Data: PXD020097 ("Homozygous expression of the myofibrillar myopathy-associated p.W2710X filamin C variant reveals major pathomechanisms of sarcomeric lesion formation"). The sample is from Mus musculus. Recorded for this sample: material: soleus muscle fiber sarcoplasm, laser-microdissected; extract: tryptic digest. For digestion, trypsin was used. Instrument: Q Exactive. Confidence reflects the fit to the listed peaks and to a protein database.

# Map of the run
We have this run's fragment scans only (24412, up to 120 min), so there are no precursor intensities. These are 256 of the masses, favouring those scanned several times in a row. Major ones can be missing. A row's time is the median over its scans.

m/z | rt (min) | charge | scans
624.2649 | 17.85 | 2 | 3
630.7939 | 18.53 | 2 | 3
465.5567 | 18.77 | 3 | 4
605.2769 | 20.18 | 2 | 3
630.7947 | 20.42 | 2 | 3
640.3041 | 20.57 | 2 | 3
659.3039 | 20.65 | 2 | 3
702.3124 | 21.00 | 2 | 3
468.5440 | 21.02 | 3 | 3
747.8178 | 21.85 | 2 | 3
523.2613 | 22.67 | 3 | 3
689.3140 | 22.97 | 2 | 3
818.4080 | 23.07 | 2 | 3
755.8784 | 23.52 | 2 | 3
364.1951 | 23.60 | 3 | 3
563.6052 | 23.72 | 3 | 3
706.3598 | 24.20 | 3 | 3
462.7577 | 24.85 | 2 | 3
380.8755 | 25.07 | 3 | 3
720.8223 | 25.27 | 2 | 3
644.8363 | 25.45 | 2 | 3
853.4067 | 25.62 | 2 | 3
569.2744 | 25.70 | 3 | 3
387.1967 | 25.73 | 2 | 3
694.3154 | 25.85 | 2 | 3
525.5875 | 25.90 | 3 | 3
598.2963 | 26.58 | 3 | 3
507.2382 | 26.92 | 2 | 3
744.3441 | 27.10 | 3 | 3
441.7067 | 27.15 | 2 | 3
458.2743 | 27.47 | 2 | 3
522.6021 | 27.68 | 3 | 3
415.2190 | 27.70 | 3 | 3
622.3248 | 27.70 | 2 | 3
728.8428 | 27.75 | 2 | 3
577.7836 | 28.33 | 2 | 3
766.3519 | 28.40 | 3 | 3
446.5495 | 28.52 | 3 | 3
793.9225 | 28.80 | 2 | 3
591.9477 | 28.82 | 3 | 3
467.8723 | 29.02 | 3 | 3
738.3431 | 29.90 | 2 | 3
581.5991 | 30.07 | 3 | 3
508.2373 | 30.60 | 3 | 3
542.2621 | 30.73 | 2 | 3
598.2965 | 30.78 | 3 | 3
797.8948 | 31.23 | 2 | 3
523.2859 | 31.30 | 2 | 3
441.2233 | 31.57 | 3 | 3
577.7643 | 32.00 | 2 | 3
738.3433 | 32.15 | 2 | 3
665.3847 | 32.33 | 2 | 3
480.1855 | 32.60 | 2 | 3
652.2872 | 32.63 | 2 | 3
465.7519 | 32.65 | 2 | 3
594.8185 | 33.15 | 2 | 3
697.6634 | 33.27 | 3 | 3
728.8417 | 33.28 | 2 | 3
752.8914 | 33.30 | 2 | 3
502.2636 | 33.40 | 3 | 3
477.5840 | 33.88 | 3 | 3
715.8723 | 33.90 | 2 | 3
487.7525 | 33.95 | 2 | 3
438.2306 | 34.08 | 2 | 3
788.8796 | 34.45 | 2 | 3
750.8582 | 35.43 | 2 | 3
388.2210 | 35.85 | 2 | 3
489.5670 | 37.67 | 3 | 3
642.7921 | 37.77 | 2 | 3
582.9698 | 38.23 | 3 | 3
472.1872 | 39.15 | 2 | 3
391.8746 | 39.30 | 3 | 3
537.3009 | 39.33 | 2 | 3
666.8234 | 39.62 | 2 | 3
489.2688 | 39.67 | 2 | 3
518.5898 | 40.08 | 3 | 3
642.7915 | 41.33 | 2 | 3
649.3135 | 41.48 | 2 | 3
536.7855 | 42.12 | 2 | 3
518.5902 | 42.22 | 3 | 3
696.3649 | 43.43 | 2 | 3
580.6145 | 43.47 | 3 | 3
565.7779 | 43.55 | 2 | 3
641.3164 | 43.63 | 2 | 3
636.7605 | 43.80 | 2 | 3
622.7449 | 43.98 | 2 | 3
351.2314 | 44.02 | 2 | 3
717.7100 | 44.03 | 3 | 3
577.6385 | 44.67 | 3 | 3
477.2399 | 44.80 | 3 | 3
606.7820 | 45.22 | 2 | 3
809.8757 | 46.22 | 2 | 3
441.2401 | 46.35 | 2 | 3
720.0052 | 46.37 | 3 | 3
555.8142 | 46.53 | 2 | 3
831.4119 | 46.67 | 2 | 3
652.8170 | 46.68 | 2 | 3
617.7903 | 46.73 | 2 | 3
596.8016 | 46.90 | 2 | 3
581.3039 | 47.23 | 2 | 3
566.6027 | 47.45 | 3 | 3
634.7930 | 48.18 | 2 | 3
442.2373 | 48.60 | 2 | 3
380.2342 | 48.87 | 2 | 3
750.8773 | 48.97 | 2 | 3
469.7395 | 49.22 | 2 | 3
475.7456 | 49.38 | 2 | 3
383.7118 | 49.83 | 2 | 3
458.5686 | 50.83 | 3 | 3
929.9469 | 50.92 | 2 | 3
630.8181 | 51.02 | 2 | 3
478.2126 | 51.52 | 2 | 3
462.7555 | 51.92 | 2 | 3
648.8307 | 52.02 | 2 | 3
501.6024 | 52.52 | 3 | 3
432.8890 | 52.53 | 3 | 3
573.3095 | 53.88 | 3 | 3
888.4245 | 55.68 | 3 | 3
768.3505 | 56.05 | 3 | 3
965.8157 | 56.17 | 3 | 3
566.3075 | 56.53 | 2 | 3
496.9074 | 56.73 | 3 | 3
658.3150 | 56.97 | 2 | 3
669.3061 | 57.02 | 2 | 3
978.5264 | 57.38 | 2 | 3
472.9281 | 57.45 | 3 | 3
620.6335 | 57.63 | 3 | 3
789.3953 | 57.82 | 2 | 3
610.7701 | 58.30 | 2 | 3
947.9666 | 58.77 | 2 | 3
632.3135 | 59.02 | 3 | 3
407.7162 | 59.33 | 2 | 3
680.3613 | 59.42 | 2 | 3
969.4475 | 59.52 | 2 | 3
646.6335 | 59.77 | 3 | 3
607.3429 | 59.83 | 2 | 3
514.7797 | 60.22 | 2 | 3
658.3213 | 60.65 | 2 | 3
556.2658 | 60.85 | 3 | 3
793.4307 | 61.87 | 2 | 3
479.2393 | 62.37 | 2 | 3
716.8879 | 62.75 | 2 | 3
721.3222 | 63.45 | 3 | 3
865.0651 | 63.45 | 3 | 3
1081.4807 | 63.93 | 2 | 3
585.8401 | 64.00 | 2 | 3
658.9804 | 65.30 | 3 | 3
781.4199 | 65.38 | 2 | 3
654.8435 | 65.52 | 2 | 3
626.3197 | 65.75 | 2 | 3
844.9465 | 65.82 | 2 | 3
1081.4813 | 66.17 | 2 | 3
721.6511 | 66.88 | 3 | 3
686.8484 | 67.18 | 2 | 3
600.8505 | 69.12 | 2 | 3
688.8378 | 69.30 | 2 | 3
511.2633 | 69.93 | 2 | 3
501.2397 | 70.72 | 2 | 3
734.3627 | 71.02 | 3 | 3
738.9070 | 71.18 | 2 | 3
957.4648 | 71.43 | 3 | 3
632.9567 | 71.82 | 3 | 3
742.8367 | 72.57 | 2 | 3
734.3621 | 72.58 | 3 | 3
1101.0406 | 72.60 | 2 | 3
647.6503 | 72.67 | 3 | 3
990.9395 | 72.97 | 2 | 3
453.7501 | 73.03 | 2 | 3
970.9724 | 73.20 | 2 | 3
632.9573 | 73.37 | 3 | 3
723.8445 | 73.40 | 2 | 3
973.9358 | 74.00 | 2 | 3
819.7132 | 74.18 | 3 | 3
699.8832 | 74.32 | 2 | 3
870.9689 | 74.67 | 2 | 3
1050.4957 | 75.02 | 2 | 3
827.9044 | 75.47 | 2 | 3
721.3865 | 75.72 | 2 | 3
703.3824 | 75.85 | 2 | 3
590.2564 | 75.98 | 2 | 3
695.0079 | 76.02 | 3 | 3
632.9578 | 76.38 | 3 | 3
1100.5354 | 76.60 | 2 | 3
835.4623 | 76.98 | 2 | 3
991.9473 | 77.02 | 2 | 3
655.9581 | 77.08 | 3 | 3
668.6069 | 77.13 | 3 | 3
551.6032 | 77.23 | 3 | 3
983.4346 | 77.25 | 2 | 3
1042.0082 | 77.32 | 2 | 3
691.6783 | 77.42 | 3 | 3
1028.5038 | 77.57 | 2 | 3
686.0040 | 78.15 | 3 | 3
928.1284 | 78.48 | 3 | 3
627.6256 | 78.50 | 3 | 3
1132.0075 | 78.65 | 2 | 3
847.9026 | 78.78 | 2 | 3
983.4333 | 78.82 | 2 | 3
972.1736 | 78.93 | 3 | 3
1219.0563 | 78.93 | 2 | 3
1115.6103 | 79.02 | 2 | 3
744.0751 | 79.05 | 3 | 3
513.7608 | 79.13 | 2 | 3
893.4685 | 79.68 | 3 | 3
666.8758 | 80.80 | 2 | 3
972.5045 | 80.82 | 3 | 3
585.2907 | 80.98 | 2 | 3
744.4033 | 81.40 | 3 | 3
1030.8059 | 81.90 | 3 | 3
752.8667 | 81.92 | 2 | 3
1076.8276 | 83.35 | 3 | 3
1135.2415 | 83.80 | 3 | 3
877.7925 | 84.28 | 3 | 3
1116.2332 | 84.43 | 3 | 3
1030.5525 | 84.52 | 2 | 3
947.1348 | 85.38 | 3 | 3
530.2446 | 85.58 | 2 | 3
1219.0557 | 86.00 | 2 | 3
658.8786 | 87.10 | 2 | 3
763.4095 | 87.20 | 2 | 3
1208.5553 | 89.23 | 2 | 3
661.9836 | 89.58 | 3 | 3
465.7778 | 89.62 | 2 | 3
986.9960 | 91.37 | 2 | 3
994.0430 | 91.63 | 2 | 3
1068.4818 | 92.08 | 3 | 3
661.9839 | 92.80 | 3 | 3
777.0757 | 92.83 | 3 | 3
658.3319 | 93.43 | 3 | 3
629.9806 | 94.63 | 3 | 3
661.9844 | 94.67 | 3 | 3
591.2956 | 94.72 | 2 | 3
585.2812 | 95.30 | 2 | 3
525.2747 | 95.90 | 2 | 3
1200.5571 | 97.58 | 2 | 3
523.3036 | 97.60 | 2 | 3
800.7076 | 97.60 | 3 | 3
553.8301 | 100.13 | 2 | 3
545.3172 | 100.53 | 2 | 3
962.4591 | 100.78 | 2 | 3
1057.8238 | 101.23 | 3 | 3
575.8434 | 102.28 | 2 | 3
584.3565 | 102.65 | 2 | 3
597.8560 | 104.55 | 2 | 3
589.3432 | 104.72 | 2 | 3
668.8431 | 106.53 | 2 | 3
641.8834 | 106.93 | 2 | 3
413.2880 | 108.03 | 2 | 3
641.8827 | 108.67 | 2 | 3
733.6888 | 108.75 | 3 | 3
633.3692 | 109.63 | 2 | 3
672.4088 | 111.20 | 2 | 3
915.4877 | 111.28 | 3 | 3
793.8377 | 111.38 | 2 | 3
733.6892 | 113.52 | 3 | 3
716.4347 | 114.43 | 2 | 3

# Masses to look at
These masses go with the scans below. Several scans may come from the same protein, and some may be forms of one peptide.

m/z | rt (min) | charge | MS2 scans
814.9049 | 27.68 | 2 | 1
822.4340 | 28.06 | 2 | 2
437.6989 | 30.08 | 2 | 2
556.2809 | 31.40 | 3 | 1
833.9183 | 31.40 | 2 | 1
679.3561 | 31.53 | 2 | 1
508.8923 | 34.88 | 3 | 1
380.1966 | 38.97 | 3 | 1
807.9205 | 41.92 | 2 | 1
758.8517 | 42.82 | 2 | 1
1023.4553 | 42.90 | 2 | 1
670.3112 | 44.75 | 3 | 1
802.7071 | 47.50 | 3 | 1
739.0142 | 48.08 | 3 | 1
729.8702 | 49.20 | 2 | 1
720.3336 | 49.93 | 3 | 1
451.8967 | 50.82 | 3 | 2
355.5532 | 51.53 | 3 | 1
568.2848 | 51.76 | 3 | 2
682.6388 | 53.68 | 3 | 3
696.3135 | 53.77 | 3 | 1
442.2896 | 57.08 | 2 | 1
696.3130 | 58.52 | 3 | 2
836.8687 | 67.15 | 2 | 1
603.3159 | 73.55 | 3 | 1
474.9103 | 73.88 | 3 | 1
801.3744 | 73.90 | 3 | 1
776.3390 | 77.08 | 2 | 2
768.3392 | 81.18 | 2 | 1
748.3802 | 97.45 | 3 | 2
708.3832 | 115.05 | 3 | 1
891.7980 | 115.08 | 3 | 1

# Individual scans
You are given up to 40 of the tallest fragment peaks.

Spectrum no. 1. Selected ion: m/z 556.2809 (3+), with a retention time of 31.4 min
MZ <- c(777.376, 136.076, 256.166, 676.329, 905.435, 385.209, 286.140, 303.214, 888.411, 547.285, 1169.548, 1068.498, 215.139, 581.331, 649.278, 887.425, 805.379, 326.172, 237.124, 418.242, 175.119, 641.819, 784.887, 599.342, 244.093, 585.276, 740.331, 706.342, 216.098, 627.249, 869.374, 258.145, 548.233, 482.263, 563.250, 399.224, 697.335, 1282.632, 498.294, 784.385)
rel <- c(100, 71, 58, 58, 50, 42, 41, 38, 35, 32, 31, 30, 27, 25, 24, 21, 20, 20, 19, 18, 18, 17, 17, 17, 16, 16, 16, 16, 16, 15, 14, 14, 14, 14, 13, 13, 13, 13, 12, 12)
Call: [Formyl]-VKELTYQTEEDRK
Confidence in the match: 50%
Competing matches: VK[Formyl]ELTYQTEEDRK (confidence 40%)
Localization is not certain.
Protein: Myosin-2 (Myh2, G3UW82) (or a close relative)
Annotated peaks for the leading candidate:
- 136.08: immonium Y
- 215.14: int. LT
- 256.17: b2
- 258.15: int. KE
- 303.21: y2
- 385.21: b3
- 418.24: y3
- 498.29: b4
- 547.29: y4
- 581.33: b5-H2O
- 585.28: y9 2+
- 599.34: b5
- 641.82: y10 2+
- 676.33: y5
- 697.34: y11-H2O 2+
- 706.34: y11 2+
- 777.38: y6
- 887.43: y7-H2O
- 888.41: y7-NH3
- 905.44: y7
- 1068.50: y8
- 1169.55: y9
- 1282.63: y10

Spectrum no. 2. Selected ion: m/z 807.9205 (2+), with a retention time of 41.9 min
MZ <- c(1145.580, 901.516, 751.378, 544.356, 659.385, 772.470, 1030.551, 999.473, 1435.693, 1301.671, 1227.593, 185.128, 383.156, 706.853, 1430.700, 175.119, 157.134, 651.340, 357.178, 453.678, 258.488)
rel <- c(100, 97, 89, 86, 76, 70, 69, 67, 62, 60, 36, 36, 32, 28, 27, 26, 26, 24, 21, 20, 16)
Call: IAEK[Formyl]DEEIDQLKR
Confidence in the match: 90%
Competing matches: none
Protein: Myosin-2 (Myh2, G3UW82) (or a close relative)
Annotated peaks:
- 157.13: a2
- 175.12: y1
- 185.13: b2
- 357.18: int. AEK[Formyl]
- 544.36: y4
- 651.34: y10 2+
- 659.39: y5
- 706.85: y11-H2O 2+
- 751.38: y12 2+
- 772.47: y6
- 901.52: y7
- 1030.55: y8
- 1145.58: y9
- 1301.67: y10
- 1430.70: y11

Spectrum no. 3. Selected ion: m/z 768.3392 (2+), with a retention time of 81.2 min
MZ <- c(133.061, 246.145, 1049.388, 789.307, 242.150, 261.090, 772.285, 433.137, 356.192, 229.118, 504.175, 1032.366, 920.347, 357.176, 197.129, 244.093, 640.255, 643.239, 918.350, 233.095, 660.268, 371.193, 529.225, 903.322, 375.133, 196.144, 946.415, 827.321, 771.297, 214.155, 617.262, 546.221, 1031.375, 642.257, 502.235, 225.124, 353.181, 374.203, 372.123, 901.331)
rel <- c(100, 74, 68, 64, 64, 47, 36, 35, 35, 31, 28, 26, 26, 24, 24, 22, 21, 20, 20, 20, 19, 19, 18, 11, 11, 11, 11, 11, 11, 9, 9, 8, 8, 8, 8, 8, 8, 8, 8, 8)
Call: MEGDLNEMEIQLN
Confidence in the match: 99%
Competing matches: none
Protein: Myosin-2 (Myh2, G3UW82) (or a close relative)
Annotated peaks:
- 133.06: y1
- 214.16: int. IQ-CO
- 229.12: y2-NH3
- 233.10: a2
- 242.15: int. IQ
- 244.09: int. NE
- 246.15: y2
- 261.09: b2
- 353.18: int. EIQ-H2O
- 356.19: y3-H2O
- 357.18: y3-NH3
- 371.19: int. EIQ
- 374.20: y3
- 375.13: int. NEM
- 433.14: b4
- 502.24: int. MEIQ
- 504.18: int. NEME
- 546.22: b5
- 642.26: b6-H2O
- 643.24: b6-NH3
- 660.27: b6
- 771.30: b7-H2O
- 772.29: b7-NH3
- 789.31: b7
- 903.32: b8-NH3
- 920.35: b8
- 1031.38: b9-H2O
- 1032.37: b9-NH3
- 1049.39: b9

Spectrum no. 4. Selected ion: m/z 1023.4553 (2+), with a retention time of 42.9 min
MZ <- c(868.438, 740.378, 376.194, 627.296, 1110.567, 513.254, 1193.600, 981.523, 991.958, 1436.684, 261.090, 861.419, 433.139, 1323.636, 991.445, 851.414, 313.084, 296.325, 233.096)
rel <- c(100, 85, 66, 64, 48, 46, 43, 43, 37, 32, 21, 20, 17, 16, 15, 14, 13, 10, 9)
Call: MEGDLNEM[Oxidation]EIQLNHSNR
Confidence in the match: 99%
Competing matches: none
Protein: Myosin-2 (Myh2, G3UW82) (or a close relative)
Annotated peaks:
- 233.10: a2
- 261.09: b2
- 376.19: y3
- 433.14: b4
- 513.25: y4
- 627.30: y5
- 740.38: y6
- 851.41: y7-NH3
- 868.44: y7
- 981.52: y8
- 1110.57: y9
- 1193.60: y10-CH4SO
- 1436.68: y12-CH4SO

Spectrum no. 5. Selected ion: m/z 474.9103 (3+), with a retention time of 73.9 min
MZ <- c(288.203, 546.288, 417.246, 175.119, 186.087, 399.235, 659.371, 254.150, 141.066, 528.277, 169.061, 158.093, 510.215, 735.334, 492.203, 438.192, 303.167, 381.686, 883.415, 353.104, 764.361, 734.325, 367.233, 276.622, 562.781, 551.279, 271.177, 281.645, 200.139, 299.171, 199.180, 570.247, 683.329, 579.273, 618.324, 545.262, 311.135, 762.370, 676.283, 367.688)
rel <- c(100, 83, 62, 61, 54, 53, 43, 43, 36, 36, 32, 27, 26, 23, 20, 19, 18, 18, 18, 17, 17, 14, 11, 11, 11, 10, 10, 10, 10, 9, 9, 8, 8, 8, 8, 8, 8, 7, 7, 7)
Call: ANLLQAEIEELR, carrying an aluminium ion in place of three protons (+23.958 Da) at an undetermined site
Confidence in the match: 90%
Competing matches: none
Protein: Myosin-2 (Myh2, G3UW82) (or a close relative)
Annotated peaks:
- 158.09: a2
- 169.06: b2-NH3
- 175.12: y1
- 186.09: b2
- 271.18: a3
- 276.62: y4-H2O 2+
- 288.20: y2
- 299.17: b3
- 399.24: y3-H2O
- 417.25: y3
- 562.78: y9 2+
- 570.25: y4
- 683.33: y5
- 883.42: y7

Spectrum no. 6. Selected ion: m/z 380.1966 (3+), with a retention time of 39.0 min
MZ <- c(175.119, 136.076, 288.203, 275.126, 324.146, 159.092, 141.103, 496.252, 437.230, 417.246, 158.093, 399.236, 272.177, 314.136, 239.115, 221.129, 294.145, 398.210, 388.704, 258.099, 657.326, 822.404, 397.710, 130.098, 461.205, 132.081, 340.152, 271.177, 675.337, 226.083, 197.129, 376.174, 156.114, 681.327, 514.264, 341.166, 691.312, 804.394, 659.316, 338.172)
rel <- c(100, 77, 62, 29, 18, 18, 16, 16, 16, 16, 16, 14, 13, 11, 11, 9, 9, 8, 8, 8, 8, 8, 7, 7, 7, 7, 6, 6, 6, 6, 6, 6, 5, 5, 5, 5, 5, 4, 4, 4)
Call: KSTFEELER
Confidence in the match: 60%
Competing matches: KSTFEEELR (confidence 30%)
The order of two neighbouring residues is in doubt.
Protein: Nexilin (Nexn, Q7TPW1), if the peptide is right
Annotated peaks for the leading candidate:
- 158.09: y1-NH3
- 159.09: b3 2+
- 175.12: y1
- 338.17: y5 2+
- 399.24: y3-H2O
- 417.25: y3
- 657.33: y5-H2O
- 675.34: y5
- 804.39: y6-H2O
- 822.40: y6

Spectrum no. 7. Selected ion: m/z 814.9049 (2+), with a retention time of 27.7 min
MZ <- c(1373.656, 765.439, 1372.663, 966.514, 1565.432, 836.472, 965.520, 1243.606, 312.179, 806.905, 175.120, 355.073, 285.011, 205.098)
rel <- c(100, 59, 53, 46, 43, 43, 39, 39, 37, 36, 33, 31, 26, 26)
Call: KQEYDEAGPSIVHR
Confidence in the match: 99%
Competing matches: none
Protein: Actin, alpha skeletal muscle (Acta1, P68134) (or a close relative)
Annotated peaks:
- 175.12: y1
- 312.18: y2
- 765.44: y7
- 836.47: y8
- 965.52: y9
- 1243.61: y11
- 1372.66: y12

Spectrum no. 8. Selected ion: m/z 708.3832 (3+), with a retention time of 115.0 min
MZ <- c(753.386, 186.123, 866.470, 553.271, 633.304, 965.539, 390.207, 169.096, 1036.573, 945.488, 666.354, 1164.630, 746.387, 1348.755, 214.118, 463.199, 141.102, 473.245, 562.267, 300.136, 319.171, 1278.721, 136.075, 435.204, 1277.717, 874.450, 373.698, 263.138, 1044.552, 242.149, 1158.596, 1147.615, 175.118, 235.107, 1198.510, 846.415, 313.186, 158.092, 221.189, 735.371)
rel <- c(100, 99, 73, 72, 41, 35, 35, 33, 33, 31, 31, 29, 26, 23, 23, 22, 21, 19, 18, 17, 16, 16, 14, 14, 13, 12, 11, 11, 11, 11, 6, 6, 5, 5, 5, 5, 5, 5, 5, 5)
Call: NVPAMYVAIQAVLSLYASGR
Confidence in the match: 99%
Competing matches: none
Protein: Actin, alpha skeletal muscle (Acta1, P68134) (or a close relative)
Annotated peaks:
- 136.08: immonium Y
- 141.10: int. PA-CO
- 158.09: y1-NH3
- 169.10: int. PA
- 175.12: y1
- 186.12: a2
- 214.12: b2
- 235.11: int. YA
- 242.15: int. IQ
- 263.14: int. YV
- 300.14: int. PAM
- 313.19: int. AIQ
- 319.17: y3
- 390.21: y4
- 463.20: int. PAMY
- 553.27: y5
- 562.27: int. PAMYV
- 633.30: int. PAMYVA
- 666.35: y6
- 735.37: y7-H2O
- 753.39: y7
- 846.42: b8
- 866.47: y8
- 965.54: y9
- 1036.57: y10
- 1147.62: y11-NH3
- 1158.60: b11
- 1164.63: y11
- 1277.72: y12
- 1278.72: y12 isotope
- 1348.76: y13

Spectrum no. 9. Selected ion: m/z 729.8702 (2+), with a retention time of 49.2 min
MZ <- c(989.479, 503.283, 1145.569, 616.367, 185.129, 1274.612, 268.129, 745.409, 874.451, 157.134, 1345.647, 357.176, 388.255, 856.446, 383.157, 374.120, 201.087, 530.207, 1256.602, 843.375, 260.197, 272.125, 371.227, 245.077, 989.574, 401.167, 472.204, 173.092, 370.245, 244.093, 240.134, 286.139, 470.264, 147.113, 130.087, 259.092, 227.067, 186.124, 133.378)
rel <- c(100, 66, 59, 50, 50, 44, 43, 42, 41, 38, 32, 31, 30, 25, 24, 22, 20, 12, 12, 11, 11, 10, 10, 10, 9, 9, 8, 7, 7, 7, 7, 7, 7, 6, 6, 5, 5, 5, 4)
Compared with scan 2, this peptide measures about 156.10 Da lighter. Recurring here: that scan's b2. Shifted by that mass: that scan's y4 to 388.26 (y3 here), y5 to 503.28 (y4 here), y6 to 616.37 (y5 here), y7 to 745.41 (y6 here), y8 to 874.45 (y7 here).
Call: IAEK[Formyl]DEEIDQLK
Confidence in the match: 90%
Competing matches: none
Protein: Myosin-2 (Myh2, G3UW82) (or a close relative)
Annotated peaks:
- 130.09: y1-NH3
- 147.11: y1
- 157.13: a2
- 173.09: int. AE-CO
- 185.13: b2
- 201.09: int. AE
- 227.07: int. DE-H2O
- 244.09: int. DQ
- 245.08: int. DE
- 259.09: int. EE
- 260.20: y2
- 268.13: int. EK[Formyl]-H2O
- 272.13: int. K[Formyl]D
- 286.14: int. EK[Formyl]
- 357.18: int. AEK[Formyl]
- 370.25: y3-H2O
- 371.23: y3-NH3
- 374.12: int. DEE
- 383.16: int. EK[Formyl]D-H2O
- 388.26: y3
- 401.17: int. EK[Formyl]D
- 470.26: b4
- 472.20: int. AEK[Formyl]D
- 503.28: y4
- 530.21: int. EK[Formyl]DE
- 616.37: y5
- 745.41: y6
- 843.38: b7
- 856.45: y7-H2O
- 874.45: y7
- 989.48: y8
- 1145.57: y9
- 1256.60: y10-H2O
- 1274.61: y10
- 1345.65: y11

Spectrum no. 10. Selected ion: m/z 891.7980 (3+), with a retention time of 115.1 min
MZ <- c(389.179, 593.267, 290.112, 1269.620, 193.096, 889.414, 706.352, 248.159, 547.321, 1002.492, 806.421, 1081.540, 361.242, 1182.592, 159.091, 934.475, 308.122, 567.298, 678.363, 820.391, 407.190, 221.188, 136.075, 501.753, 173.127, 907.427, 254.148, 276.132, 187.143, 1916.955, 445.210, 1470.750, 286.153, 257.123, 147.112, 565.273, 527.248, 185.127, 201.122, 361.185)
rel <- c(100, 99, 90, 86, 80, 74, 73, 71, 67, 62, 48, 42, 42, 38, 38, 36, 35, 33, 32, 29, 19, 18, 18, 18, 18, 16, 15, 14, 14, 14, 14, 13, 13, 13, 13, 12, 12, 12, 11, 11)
Call: [Carbamidomethyl]-YSVWIGGSILASLSTFQQMWITK
Confidence in the match: 75%
Competing matches: none
Protein: Actin, alpha skeletal muscle (Acta1, P68134), if the peptide is right
Annotated peaks:
- 136.08: immonium Y
- 147.11: y1
- 159.09: immonium W
- 173.13: int. SI-CO
- 185.13: int. LA
- 193.10: a1
- 201.12: int. SI
- 248.16: y2
- 257.12: int. QQ
- 276.13: int. FQ
- 286.15: int. VW
- 290.11: b2-H2O
- 308.12: b2
- 361.24: y3
- 389.18: b3-H2O
- 407.19: b3
- 547.32: y4
- 565.27: a4
- 593.27: b4
- 678.36: y5
- 706.35: b5
- 806.42: y6
- 820.39: b7
- 889.41: b8-H2O
- 907.43: b8
- 934.48: y7
- 1002.49: b9-H2O
- 1081.54: y8
- 1182.59: y9
- 1269.62: y10

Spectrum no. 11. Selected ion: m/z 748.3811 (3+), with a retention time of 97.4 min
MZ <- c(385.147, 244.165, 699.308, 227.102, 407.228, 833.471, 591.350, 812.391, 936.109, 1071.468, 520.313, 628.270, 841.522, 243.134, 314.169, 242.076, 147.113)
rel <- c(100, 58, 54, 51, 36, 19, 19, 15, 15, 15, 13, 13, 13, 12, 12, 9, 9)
Call: SPWEQAIGSDPELLEALYPK
Confidence in the match: 99%
Competing matches: none
Protein: Myozenin-2 (Myoz2, Q9JJW5)
Annotated peaks:
- 147.11: y1
- 227.10: int. PE
- 243.13: int. EL
- 244.17: y2
- 314.17: int. LEA
- 407.23: y3
- 520.31: y4
- 591.35: y5
- 628.27: b5
- 699.31: b6
- 812.39: b7
- 833.47: y7
- 1071.47: b10

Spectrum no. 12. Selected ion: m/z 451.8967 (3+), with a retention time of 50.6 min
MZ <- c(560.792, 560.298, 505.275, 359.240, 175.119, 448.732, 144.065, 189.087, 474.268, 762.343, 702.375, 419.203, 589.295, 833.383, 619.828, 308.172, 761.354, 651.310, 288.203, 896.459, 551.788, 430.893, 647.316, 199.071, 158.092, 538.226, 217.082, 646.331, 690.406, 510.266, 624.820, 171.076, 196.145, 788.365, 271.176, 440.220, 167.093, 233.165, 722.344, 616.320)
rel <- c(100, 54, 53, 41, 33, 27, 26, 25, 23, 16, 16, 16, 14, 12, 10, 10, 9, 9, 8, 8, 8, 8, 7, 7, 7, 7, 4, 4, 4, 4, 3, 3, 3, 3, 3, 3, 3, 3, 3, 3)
Call: DTQLH[Carbamidomethyl]LDDALR
Confidence in the match: 90%
Competing matches: none
Protein: Myosin-2 (Myh2, G3UW82) (or a close relative)
Annotated peaks:
- 158.09: y1-NH3
- 175.12: y1
- 189.09: a2
- 199.07: b2-H2O
- 217.08: b2
- 271.18: y2-NH3
- 288.20: y2
- 308.17: int. LH[Carbamidomethyl]
- 359.24: y3
- 448.73: y7 2+
- 474.27: y4
- 505.28: y8 2+
- 538.23: int. H[Carbamidomethyl]LDD
- 560.30: y9-H2O 2+
- 560.79: y9-NH3 2+
- 589.30: y5
- 619.83: y10 2+
- 702.38: y6
- 896.46: y7

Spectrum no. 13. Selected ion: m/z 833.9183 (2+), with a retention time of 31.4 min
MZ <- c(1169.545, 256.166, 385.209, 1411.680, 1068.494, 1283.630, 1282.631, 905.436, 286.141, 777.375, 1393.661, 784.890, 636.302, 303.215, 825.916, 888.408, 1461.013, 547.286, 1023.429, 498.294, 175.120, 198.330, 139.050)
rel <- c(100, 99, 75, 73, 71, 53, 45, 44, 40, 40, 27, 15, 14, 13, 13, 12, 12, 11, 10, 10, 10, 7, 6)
Call: VK[Formyl]ELTYQTEEDRK
Confidence in the match: 75%
Competing matches: [Formyl]-VKELTYQTEEDRK (confidence 15%)
Localization is not certain.
Protein: Myosin-2 (Myh2, G3UW82) (or a close relative)
Annotated peaks for the leading candidate:
- 256.17: b2
- 286.14: int. K[Formyl]E
- 303.22: y2
- 385.21: b3
- 498.29: b4
- 547.29: y4
- 777.38: y6
- 888.41: y7-NH3
- 905.44: y7
- 1068.49: y8
- 1169.55: y9
- 1282.63: y10
- 1283.63: y10 isotope
- 1393.66: y11-H2O
- 1411.68: y11

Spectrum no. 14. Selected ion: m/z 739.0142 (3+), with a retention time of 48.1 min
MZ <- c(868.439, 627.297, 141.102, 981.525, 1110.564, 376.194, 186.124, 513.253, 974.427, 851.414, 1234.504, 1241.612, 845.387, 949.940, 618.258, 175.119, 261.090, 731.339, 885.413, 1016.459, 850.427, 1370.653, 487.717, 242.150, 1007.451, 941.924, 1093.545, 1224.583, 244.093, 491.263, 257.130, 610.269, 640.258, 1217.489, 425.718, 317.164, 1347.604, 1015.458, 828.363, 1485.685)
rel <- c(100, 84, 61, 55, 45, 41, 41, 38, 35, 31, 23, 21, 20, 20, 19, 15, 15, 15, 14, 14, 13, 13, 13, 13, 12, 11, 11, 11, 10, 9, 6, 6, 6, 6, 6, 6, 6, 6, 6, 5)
Relative to scan 4, the neutral mass is about 169.12 Da heavier. The peaks in common include scan 4's y3, y4, y5, y7, y8 and y9.
Call: [Carbamidomethyl]-KMEGDLNEMEIQLNHSNR
Confidence in the match: 80%
Competing matches: K[Carbamidomethyl]MEGDLNEMEIQLNHSNR (confidence 5%)
Localization is not certain.
Protein: Myosin-2 (Myh2, G3UW82) (or a close relative)
Annotated peaks for the leading candidate:
- 175.12: y1
- 186.12: b1
- 242.15: int. IQ
- 244.09: int. NE
- 257.13: y4 2+
- 261.09: int. ME
- 317.16: b2
- 376.19: y3
- 425.72: y7-H2O 2+
- 487.72: b8 2+
- 491.26: y8 2+
- 513.25: y4
- 610.27: y5-NH3
- 618.26: b5
- 627.30: y5
- 731.34: b6
- 828.36: b7-NH3
- 845.39: b7
- 850.43: y7-H2O
- 851.41: y7-NH3
- 868.44: y7
- 885.41: y15 2+
- 949.94: y16 2+
- 974.43: b8
- 981.53: y8
- 1015.46: y17 2+
- 1093.55: y9-NH3
- 1110.56: y9
- 1217.49: b10-NH3
- 1224.58: y10-NH3
- 1234.50: b10
- 1241.61: y10
- 1347.60: b11
- 1370.65: y11

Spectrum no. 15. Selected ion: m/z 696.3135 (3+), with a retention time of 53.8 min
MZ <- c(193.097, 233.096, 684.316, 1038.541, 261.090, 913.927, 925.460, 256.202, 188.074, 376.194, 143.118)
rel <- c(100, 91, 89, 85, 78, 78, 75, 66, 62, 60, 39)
Call: MEGDLNEMEIQLNH[Carbamidomethyl]SNR
Confidence in the match: 40%
Competing matches: none
Protein: Myosin-2 (Myh2, G3UW82) (or a close relative), if the peptide is right
Annotated peaks:
- 233.10: a2
- 261.09: b2
- 376.19: y3
- 684.32: y5
- 913.93: y15 2+
- 925.46: y7
- 1038.54: y8

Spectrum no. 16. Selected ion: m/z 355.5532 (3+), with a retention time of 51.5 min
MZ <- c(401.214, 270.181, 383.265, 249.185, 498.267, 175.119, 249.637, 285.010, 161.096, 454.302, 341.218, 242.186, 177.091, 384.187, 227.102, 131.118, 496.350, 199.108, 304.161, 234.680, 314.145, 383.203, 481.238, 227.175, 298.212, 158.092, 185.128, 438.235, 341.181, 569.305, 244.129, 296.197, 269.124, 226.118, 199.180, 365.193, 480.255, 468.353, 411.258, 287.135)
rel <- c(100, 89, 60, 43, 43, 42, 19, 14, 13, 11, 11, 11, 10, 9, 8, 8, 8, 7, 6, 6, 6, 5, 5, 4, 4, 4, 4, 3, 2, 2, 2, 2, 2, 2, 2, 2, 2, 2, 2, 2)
Call: IK[Formyl]IIAPPER
Confidence in the match: 50%
Competing matches: [Formyl]-IKIIAPPER (confidence 40%)
Localization is not certain.
Protein: Actin, alpha skeletal muscle (Acta1, P68134) (or a close relative)
Annotated peaks for the leading candidate:
- 158.09: y1-NH3
- 175.12: y1
- 185.13: int. IA
- 199.11: int. PE-CO
- 199.18: int. II-CO
- 227.10: int. PE
- 227.18: int. II
- 242.19: a2
- 249.64: y4 2+
- 270.18: b2
- 287.14: y2-NH3
- 298.21: int. IIA
- 304.16: y2
- 383.20: y3-H2O
- 383.27: b3
- 384.19: y3-NH3
- 401.21: y3
- 454.30: int. K[Formyl]IIA
- 468.35: a4
- 480.26: y4-H2O
- 481.24: y4-NH3
- 496.35: b4
- 498.27: y4
- 569.31: y5

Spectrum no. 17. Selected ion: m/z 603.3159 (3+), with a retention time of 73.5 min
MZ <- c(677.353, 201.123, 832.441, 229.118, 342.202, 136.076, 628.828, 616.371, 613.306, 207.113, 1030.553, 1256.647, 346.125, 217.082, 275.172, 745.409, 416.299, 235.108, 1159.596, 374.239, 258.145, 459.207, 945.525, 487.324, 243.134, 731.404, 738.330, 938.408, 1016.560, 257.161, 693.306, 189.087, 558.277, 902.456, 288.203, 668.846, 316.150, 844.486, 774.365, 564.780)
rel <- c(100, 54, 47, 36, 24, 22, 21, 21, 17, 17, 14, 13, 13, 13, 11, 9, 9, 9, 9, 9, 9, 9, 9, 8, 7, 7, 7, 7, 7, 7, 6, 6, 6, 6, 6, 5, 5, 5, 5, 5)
Call: AYLESEVAISEELVQK
Confidence in the match: 99%
Competing matches: none
Protein: Reticulon-4 (Rtn4, Q99P72)
Annotated peaks:
- 136.08: immonium Y
- 207.11: a2
- 235.11: b2
- 257.16: y2-H2O
- 258.15: y2-NH3
- 275.17: y2
- 316.15: int. SEV
- 346.13: int. ESE
- 374.24: y3
- 459.21: int. LESE
- 487.32: y4
- 616.37: y5
- 693.31: b6
- 745.41: y6
- 774.37: b7-H2O
- 832.44: y7
- 945.53: y8
- 1016.56: y9
Probable co-eluting peptide: DILIPPEGELDAELRK (3+), giving b2 229.12, b3 342.20, y3 416.30, y6 731.40, y7 844.49, y9 1030.55, y10 1159.60, y11 1256.65

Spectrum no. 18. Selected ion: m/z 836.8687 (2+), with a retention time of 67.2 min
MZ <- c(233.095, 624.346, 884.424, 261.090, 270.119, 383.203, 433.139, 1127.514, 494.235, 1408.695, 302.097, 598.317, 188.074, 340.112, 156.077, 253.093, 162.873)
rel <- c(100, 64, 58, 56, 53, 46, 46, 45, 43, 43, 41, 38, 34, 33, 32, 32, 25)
Compared with scan 3, this peptide measures about 137.06 Da heavier. Recurring here: that scan's b2 and b4. Moved by the same mass: that scan's y1 to 270.12 (y2 here), y2 to 383.20 (y3 here).
Call: MEGDLNEMEIQLNH
Confidence in the match: 99%
Competing matches: none
Protein: Myosin-2 (Myh2, G3UW82) (or a close relative)
Annotated peaks:
- 156.08: y1
- 233.10: a2
- 253.09: y2-NH3
- 261.09: b2
- 270.12: y2
- 302.10: int. EGD
- 383.20: y3
- 433.14: b4
- 494.24: y4-NH3
- 624.35: y5
- 884.42: y7
- 1127.51: y9

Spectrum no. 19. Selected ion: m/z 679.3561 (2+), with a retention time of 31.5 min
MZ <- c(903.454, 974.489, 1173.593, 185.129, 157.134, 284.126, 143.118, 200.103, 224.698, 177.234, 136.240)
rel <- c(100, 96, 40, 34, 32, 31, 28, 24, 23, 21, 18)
Call: AIAQASK[Formyl]EAGVER
Confidence in the match: 35%
Competing matches: none
Protein: NADH dehydrogenase [ubiquinone] 1 alpha subcomplex subunit 9, mitochondrial (Ndufa9, Q9DC69), if the peptide is right
Annotated peaks:
- 157.13: a2
- 185.13: b2
- 200.10: int. AQ
- 903.45: y8
- 974.49: y9
- 1173.59: y11

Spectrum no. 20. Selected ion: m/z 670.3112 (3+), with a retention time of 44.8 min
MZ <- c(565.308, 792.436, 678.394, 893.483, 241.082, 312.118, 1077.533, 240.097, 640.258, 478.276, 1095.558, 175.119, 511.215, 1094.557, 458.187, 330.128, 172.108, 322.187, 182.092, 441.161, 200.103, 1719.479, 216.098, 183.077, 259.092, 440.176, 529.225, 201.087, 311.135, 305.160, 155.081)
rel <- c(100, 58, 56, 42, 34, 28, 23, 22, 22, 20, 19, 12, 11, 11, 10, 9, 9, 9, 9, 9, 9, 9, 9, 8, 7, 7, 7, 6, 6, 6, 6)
Call: QAEEAEEQSNTNLSK[Formyl]FR
Confidence in the match: 90%
Competing matches: none
Protein: Myosin-2 (Myh2, G3UW82)
Annotated peaks:
- 172.11: a2
- 175.12: y1
- 182.09: b2-H2O
- 183.08: b2-NH3
- 200.10: b2
- 201.09: int. AE
- 216.10: int. QS
- 241.08: int. EE-H2O
- 259.09: int. EE
- 305.16: y2-NH3
- 311.14: b3-H2O
- 312.12: b3-NH3
- 322.19: y2
- 330.13: int. AEE
- 440.18: b4-H2O
- 441.16: b4-NH3
- 458.19: b4
- 478.28: y3
- 511.22: b5-H2O
- 529.23: b5
- 565.31: y4
- 640.26: b6-H2O
- 678.39: y5
- 792.44: y6
- 893.48: y7
- 1077.53: y9-NH3
- 1094.56: y9

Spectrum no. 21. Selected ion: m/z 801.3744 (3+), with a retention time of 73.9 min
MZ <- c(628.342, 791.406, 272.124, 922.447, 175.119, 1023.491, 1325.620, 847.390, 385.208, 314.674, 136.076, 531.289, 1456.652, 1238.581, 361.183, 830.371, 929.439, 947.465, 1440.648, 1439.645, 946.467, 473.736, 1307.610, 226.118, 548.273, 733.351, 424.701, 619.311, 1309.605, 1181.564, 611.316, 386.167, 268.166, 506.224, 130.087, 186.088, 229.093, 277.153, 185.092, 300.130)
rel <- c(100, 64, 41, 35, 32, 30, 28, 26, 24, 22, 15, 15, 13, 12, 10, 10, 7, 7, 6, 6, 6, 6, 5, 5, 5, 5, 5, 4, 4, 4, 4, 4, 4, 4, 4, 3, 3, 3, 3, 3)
Call: K[Formyl]DLYANNVMSGGTTMYPGIADR
Confidence in the match: 75%
Competing matches: [Formyl]-KDLYANNVMSGGTTMYPGIADR (confidence 15%)
Localization is not certain.
Protein: Actin, alpha skeletal muscle (Acta1, P68134)
Annotated peaks for the leading candidate:
- 136.08: immonium Y
- 175.12: y1
- 186.09: int. AN
- 229.09: int. NN
- 268.17: int. PGI
- 272.12: b2
- 277.15: int. LY
- 300.13: int. ANN
- 314.67: y6 2+
- 361.18: y3
- 385.21: b3
- 473.74: b8 2+
- 531.29: y5
- 548.27: b4
- 611.32: y6-NH3
- 619.31: b5
- 628.34: y6
- 733.35: b6
- 791.41: y7
- 830.37: b7-NH3
- 847.39: b7
- 922.45: y8
- 929.44: b8-NH3
- 946.47: b8
- 947.47: b8 isotope
- 1023.49: y9
- 1181.56: y11
- 1238.58: y12
- 1307.61: y13-H2O
- 1325.62: y13
- 1456.65: y14

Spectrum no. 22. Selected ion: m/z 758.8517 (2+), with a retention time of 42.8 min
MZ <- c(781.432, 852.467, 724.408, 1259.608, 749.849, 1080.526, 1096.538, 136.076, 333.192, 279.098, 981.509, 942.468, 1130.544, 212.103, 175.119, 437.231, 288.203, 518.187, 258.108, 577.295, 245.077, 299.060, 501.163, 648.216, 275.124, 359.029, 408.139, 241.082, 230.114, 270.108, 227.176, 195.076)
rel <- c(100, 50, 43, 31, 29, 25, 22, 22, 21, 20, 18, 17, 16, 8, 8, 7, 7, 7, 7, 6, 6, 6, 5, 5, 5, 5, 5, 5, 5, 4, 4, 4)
Call: QEYDEAGP[Oxidation]SIVHR
Confidence in the match: 50%
Competing matches: QEYDEAGPSIVH[Oxidation]R (confidence 20%)
Localization is not certain.
Protein: Actin, alpha skeletal muscle (Acta1, P68134) (or a close relative), if the peptide is right
Annotated peaks for the leading candidate:
- 136.08: immonium Y
- 175.12: y1
- 230.11: a2
- 241.08: b2-NH3
- 245.08: int. DE
- 258.11: b2
- 279.10: int. YD
- 408.14: int. EYD
- 518.19: b4-H2O
- 648.22: b5-NH3
- 724.41: y6
- 749.85: prec-H2O 2+
- 781.43: y7
- 852.47: y8
- 981.51: y9
- 1096.54: y10
- 1259.61: y11

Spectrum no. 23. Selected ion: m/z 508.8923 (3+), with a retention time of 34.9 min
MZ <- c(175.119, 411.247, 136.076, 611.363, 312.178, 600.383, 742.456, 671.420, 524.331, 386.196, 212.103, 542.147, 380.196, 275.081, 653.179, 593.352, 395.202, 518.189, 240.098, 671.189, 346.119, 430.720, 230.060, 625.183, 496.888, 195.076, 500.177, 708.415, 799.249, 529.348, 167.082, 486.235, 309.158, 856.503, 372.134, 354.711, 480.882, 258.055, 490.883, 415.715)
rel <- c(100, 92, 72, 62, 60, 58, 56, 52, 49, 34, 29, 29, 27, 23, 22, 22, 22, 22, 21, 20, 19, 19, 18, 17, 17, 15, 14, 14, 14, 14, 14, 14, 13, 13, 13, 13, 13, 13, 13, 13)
Call: not identified

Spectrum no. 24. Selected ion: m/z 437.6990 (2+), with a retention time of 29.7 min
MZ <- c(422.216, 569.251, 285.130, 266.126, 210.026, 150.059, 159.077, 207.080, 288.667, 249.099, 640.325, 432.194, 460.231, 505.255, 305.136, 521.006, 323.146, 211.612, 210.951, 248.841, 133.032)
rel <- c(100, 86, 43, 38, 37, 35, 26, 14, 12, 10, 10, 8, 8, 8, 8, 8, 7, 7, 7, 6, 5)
Call: HQGVM[Oxidation]VGM
Confidence in the match: 99%
Competing matches: none
Protein: Actin, alpha skeletal muscle (Acta1, P68134) (or a close relative)
Annotated peaks:
- 150.06: y1
- 207.08: y2
- 211.61: b4 2+
- 249.10: b2-NH3
- 266.13: b2
- 285.13: b5 2+
- 305.14: b3-H2O
- 323.15: b3
- 422.22: b4
- 432.19: int. QGVM[Oxidation]
- 505.26: b5-CH4SO
- 569.25: b5

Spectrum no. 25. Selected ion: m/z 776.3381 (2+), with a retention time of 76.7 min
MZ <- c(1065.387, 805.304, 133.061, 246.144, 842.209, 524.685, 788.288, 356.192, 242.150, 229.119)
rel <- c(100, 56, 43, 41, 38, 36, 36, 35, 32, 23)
Relative to scan 3, the neutral mass is about 16.00 Da heavier. Shared peaks include scan 3's y1 and y2. Shifted by that mass: scan 3's b7 to 805.30, b9 to 1065.39.
Call: M[Oxidation]EGDLNEMEIQLN
Confidence in the match: 80%
Competing matches: MEGDLNEM[Oxidation]EIQLN (confidence 5%)
Localization is not certain.
Protein: Myosin-2 (Myh2, G3UW82) (or a close relative)
Annotated peaks for the leading candidate:
- 133.06: y1
- 229.12: y2-NH3
- 242.15: int. IQ
- 246.14: y2
- 356.19: y3-H2O
- 788.29: b7-NH3
- 805.30: b7
- 1065.39: b9

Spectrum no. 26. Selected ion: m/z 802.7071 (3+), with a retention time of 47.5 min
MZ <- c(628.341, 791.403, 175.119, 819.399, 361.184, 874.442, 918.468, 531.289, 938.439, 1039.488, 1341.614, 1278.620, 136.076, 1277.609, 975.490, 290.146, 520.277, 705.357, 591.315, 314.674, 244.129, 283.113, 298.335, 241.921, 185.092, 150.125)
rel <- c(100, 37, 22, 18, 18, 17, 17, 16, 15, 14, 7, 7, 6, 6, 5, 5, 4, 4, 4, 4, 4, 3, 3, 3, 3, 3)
Call: KDLYANNVM[Oxidation]SGGTTM[Oxidation]YPGIADR
Confidence in the match: 99%
Competing matches: none
Protein: Actin, alpha skeletal muscle (Acta1, P68134)
Annotated peaks:
- 136.08: immonium Y
- 175.12: y1
- 244.13: b2
- 290.15: y2
- 314.67: y6 2+
- 361.18: y3
- 520.28: b4
- 531.29: y5
- 591.32: b5
- 628.34: y6
- 705.36: b6
- 791.40: y7
- 819.40: b7
- 874.44: y8-CH4SO
- 918.47: b8
- 938.44: y8
- 975.49: y9-CH4SO
- 1039.49: y9
- 1277.61: y13-CH4SO
- 1278.62: y13-CH4SO isotope
- 1341.61: y13

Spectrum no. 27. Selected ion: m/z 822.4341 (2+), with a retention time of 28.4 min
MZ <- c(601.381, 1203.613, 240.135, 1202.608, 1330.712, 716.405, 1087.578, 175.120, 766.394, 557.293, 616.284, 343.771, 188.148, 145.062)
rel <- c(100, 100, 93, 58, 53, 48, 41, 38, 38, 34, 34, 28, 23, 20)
Call: IAEKDEEIDQLK[Carbamidomethyl]R
Confidence in the match: 70%
Competing matches: none
Protein: Myosin-2 (Myh2, G3UW82) (or a close relative), if the peptide is right
Annotated peaks:
- 175.12: y1
- 557.29: b5
- 601.38: y4
- 716.41: y5
- 1087.58: y8
- 1202.61: y9
- 1330.71: y10

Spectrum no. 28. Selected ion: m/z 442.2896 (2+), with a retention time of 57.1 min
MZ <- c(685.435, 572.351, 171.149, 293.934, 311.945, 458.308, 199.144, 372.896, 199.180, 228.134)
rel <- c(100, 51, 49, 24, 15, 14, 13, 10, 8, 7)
Call: VVINLIGR
Confidence in the match: 85%
Competing matches: none
Protein: NADH dehydrogenase [ubiquinone] 1 alpha subcomplex subunit 9, mitochondrial (Ndufa9, Q9DC69)
Annotated peaks:
- 171.15: a2
- 199.14: b2
- 228.13: int. IN
- 458.31: y4
- 572.35: y5
- 685.44: y6

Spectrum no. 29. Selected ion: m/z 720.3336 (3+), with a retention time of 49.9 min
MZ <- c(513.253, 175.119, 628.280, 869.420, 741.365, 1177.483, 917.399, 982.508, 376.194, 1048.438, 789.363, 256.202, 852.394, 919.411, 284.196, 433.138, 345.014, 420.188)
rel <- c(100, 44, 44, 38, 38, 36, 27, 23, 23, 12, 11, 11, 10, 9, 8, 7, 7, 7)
Call: KMEGDLNEMEIQLN[Deamidated]HSNR
Confidence in the match: 98%
Competing matches: none
Protein: Myosin-2 (Myh2, G3UW82) (or a close relative)
Annotated peaks:
- 175.12: y1
- 376.19: y3
- 433.14: int. MEGD
- 513.25: y4
- 628.28: y5
- 741.37: y6
- 852.39: y7-NH3
- 869.42: y7
- 917.40: b8
- 982.51: y8
- 1048.44: b9
- 1177.48: b10

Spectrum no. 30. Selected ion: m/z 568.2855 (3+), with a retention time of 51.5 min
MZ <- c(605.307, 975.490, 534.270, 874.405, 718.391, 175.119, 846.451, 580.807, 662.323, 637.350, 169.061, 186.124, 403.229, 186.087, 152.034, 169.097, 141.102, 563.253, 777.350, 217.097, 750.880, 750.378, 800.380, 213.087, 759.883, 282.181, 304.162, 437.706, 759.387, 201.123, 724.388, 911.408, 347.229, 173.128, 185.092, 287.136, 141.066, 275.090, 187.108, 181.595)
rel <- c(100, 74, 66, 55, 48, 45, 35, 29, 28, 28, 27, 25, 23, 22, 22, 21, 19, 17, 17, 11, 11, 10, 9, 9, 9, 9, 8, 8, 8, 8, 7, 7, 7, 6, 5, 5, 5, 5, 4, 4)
Call: GQEDLK[Carbamidomethyl]EQLAMVER
Confidence in the match: 85%
Competing matches: none
Protein: Myosin-2 (Myh2, G3UW82) (or a close relative)
Annotated peaks:
- 169.06: b2-NH3
- 175.12: y1
- 186.09: b2
- 287.14: a3
- 304.16: y2
- 403.23: y3
- 534.27: y4
- 580.81: y9 2+
- 605.31: y5
- 637.35: y10 2+
- 718.39: y6
- 750.38: y12-H2O 2+
- 750.88: y12-H2O 2+ isotope
- 759.39: y12 2+
- 759.88: y12 2+ isotope
- 846.45: y7
- 975.49: y8

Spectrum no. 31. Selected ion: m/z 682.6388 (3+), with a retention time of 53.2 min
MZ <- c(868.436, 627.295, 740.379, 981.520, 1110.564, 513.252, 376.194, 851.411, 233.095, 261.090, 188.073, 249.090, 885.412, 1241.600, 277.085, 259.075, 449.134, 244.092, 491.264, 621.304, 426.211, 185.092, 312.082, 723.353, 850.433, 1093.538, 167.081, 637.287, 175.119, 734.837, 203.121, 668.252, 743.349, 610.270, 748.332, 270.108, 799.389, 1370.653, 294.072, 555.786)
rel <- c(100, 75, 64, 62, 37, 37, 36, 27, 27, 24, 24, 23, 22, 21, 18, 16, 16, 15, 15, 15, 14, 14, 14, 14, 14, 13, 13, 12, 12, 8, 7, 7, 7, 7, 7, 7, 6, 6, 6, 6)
The same neutral mass as scan 4, in a different charge state, but 10 min later. A modification may sit on another residue here, which would move the fragments between the two sites. Shared peaks include that scan's y3, y4, y5, y6, y7, y8 and y9.
Call: M[Oxidation]EGDLNEMEIQLNHSNR
Confidence in the match: 99%
Competing matches: none
Protein: Myosin-2 (Myh2, G3UW82) (or a close relative)
Annotated peaks:
- 175.12: y1
- 233.10: int. EM-CO
- 244.09: int. NE
- 249.09: a2
- 259.08: b2-H2O
- 261.09: int. EM
- 270.11: b3-CH4SO
- 277.09: b2
- 376.19: y3
- 426.21: y7-NH3 2+
- 449.13: b4
- 491.26: y8 2+
- 513.25: y4
- 555.79: y9 2+
- 610.27: y5-NH3
- 621.30: y10 2+
- 627.30: y5
- 723.35: y6-NH3
- 740.38: y6
- 799.39: y13 2+
- 850.43: y7-H2O
- 851.41: y7-NH3
- 868.44: y7
- 885.41: y15 2+
- 981.52: y8
- 1093.54: y9-NH3
- 1110.56: y9
- 1241.60: y10
- 1370.65: y11

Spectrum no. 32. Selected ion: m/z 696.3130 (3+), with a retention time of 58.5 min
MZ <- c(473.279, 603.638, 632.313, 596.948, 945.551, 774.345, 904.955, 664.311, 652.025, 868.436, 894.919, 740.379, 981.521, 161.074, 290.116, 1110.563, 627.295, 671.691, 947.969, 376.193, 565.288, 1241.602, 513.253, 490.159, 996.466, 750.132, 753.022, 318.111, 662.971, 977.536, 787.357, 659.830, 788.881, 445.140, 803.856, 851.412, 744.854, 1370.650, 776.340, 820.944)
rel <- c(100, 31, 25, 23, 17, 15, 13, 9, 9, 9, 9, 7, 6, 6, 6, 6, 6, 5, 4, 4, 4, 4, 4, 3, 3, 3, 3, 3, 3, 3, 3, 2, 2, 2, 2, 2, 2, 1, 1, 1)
Against scan 4, this peptide measures about 41.02 Da heavier. Recurring here: that scan's y3, y4, y5, y6, y7, y8 and y9.
Call: [Carbamidomethyl]-MEGDLNEMEIQLNHSNR
Confidence in the match: 65%
Competing matches: none
Protein: Myosin-2 (Myh2, G3UW82) (or a close relative), if the peptide is right
Annotated peaks:
- 161.07: a1
- 290.12: a2
- 318.11: b2
- 376.19: y3
- 490.16: b4
- 513.25: y4
- 627.30: y5
- 740.38: y6
- 851.41: y7-NH3
- 868.44: y7
- 981.52: y8
- 1110.56: y9
- 1241.60: y10
- 1370.65: y11

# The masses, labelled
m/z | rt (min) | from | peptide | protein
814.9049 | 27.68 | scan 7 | KQEYDEAGPSIVHR | Acta1 (or a close relative)
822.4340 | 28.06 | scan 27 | IAEKDEEIDQLK[Carbamidomethyl]R (uncertain) | Myh2 (or a close relative), if the peptide is right
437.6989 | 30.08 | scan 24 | HQGVM[Oxidation]VGM | Acta1 (or a close relative)
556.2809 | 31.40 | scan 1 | [Formyl]-VKELTYQTEEDRK (site uncertain) | Myh2 (or a close relative)
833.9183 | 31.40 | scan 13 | VK[Formyl]ELTYQTEEDRK (site uncertain) | Myh2 (or a close relative)
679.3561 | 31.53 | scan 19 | AIAQASK[Formyl]EAGVER (only a guess) | Ndufa9, if the peptide is right
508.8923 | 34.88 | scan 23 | unknown | -
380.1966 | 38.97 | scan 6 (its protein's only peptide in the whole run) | KSTFEELER (uncertain) | Nexn, if the peptide is right (rests on one peptide)
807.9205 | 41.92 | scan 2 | IAEK[Formyl]DEEIDQLKR | Myh2 (or a close relative)
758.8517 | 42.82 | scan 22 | QEYDEAGP[Oxidation]SIVHR (uncertain) | Acta1 (or a close relative), if the peptide is right
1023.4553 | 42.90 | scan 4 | MEGDLNEM[Oxidation]EIQLNHSNR | Myh2 (or a close relative)
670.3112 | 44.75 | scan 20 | QAEEAEEQSNTNLSK[Formyl]FR | Myh2
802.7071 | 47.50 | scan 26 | KDLYANNVM[Oxidation]SGGTTM[Oxidation]YPGIADR | Acta1
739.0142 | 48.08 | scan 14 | [Carbamidomethyl]-KMEGDLNEMEIQLNHSNR (site uncertain) | Myh2 (or a close relative)
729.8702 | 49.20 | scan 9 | IAEK[Formyl]DEEIDQLK | Myh2 (or a close relative)
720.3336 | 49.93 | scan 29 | KMEGDLNEMEIQLN[Deamidated]HSNR | Myh2 (or a close relative)
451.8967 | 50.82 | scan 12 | DTQLH[Carbamidomethyl]LDDALR | Myh2 (or a close relative)
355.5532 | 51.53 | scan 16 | IK[Formyl]IIAPPER (site uncertain) | Acta1 (or a close relative)
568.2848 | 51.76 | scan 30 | GQEDLK[Carbamidomethyl]EQLAMVER | Myh2 (or a close relative)
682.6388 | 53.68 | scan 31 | M[Oxidation]EGDLNEMEIQLNHSNR | Myh2 (or a close relative)
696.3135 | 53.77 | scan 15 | MEGDLNEMEIQLNH[Carbamidomethyl]SNR (only a guess) | Myh2 (or a close relative), if the peptide is right
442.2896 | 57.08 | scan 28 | VVINLIGR | Ndufa9
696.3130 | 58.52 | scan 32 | [Carbamidomethyl]-MEGDLNEMEIQLNHSNR (uncertain) | Myh2 (or a close relative), if the peptide is right
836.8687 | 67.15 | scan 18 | MEGDLNEMEIQLNH | Myh2 (or a close relative)
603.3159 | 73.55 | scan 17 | AYLESEVAISEELVQK | Rtn4
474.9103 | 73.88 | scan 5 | ANLLQAEIEELR, carrying an aluminium ion in place of three protons (+23.958 Da) at an undetermined site | Myh2 (or a close relative)
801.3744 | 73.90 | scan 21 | K[Formyl]DLYANNVMSGGTTMYPGIADR (site uncertain) | Acta1
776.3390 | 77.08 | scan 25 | M[Oxidation]EGDLNEMEIQLN (site uncertain) | Myh2 (or a close relative)
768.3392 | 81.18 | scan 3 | MEGDLNEMEIQLN | Myh2 (or a close relative)
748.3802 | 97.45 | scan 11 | SPWEQAIGSDPELLEALYPK | Myoz2
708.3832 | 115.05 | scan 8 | NVPAMYVAIQAVLSLYASGR | Acta1 (or a close relative)
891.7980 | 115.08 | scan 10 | [Carbamidomethyl]-YSVWIGGSILASLSTFQQMWITK (uncertain) | Acta1, if the peptide is right

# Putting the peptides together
- Scans 1, 2, 3, 4, 5, 9, 12, 13, 14, 18, 20, 25, 29, 30 and 31: 11 peptides of Myosin-2 (Myh2, G3UW82). These scans cover residues 1583-1595, 1624-1641, 1659-1683, 1685-1696, 1854-1866 and 1888-1904 of its 1942 residues. 10 of the peptides could also come from a close relative. Scans 15, 27 and 32 may belong here too.
- Scans 7, 8, 16, 21, 24 and 26: 5 peptides of Actin, alpha skeletal muscle (Acta1, P68134). These scans cover residues 42-49, 130-149, 293-314, 329-337 and 361-374 of its 377 residues. 4 of the peptides could also come from a close relative. Scans 10 and 22 may belong here too.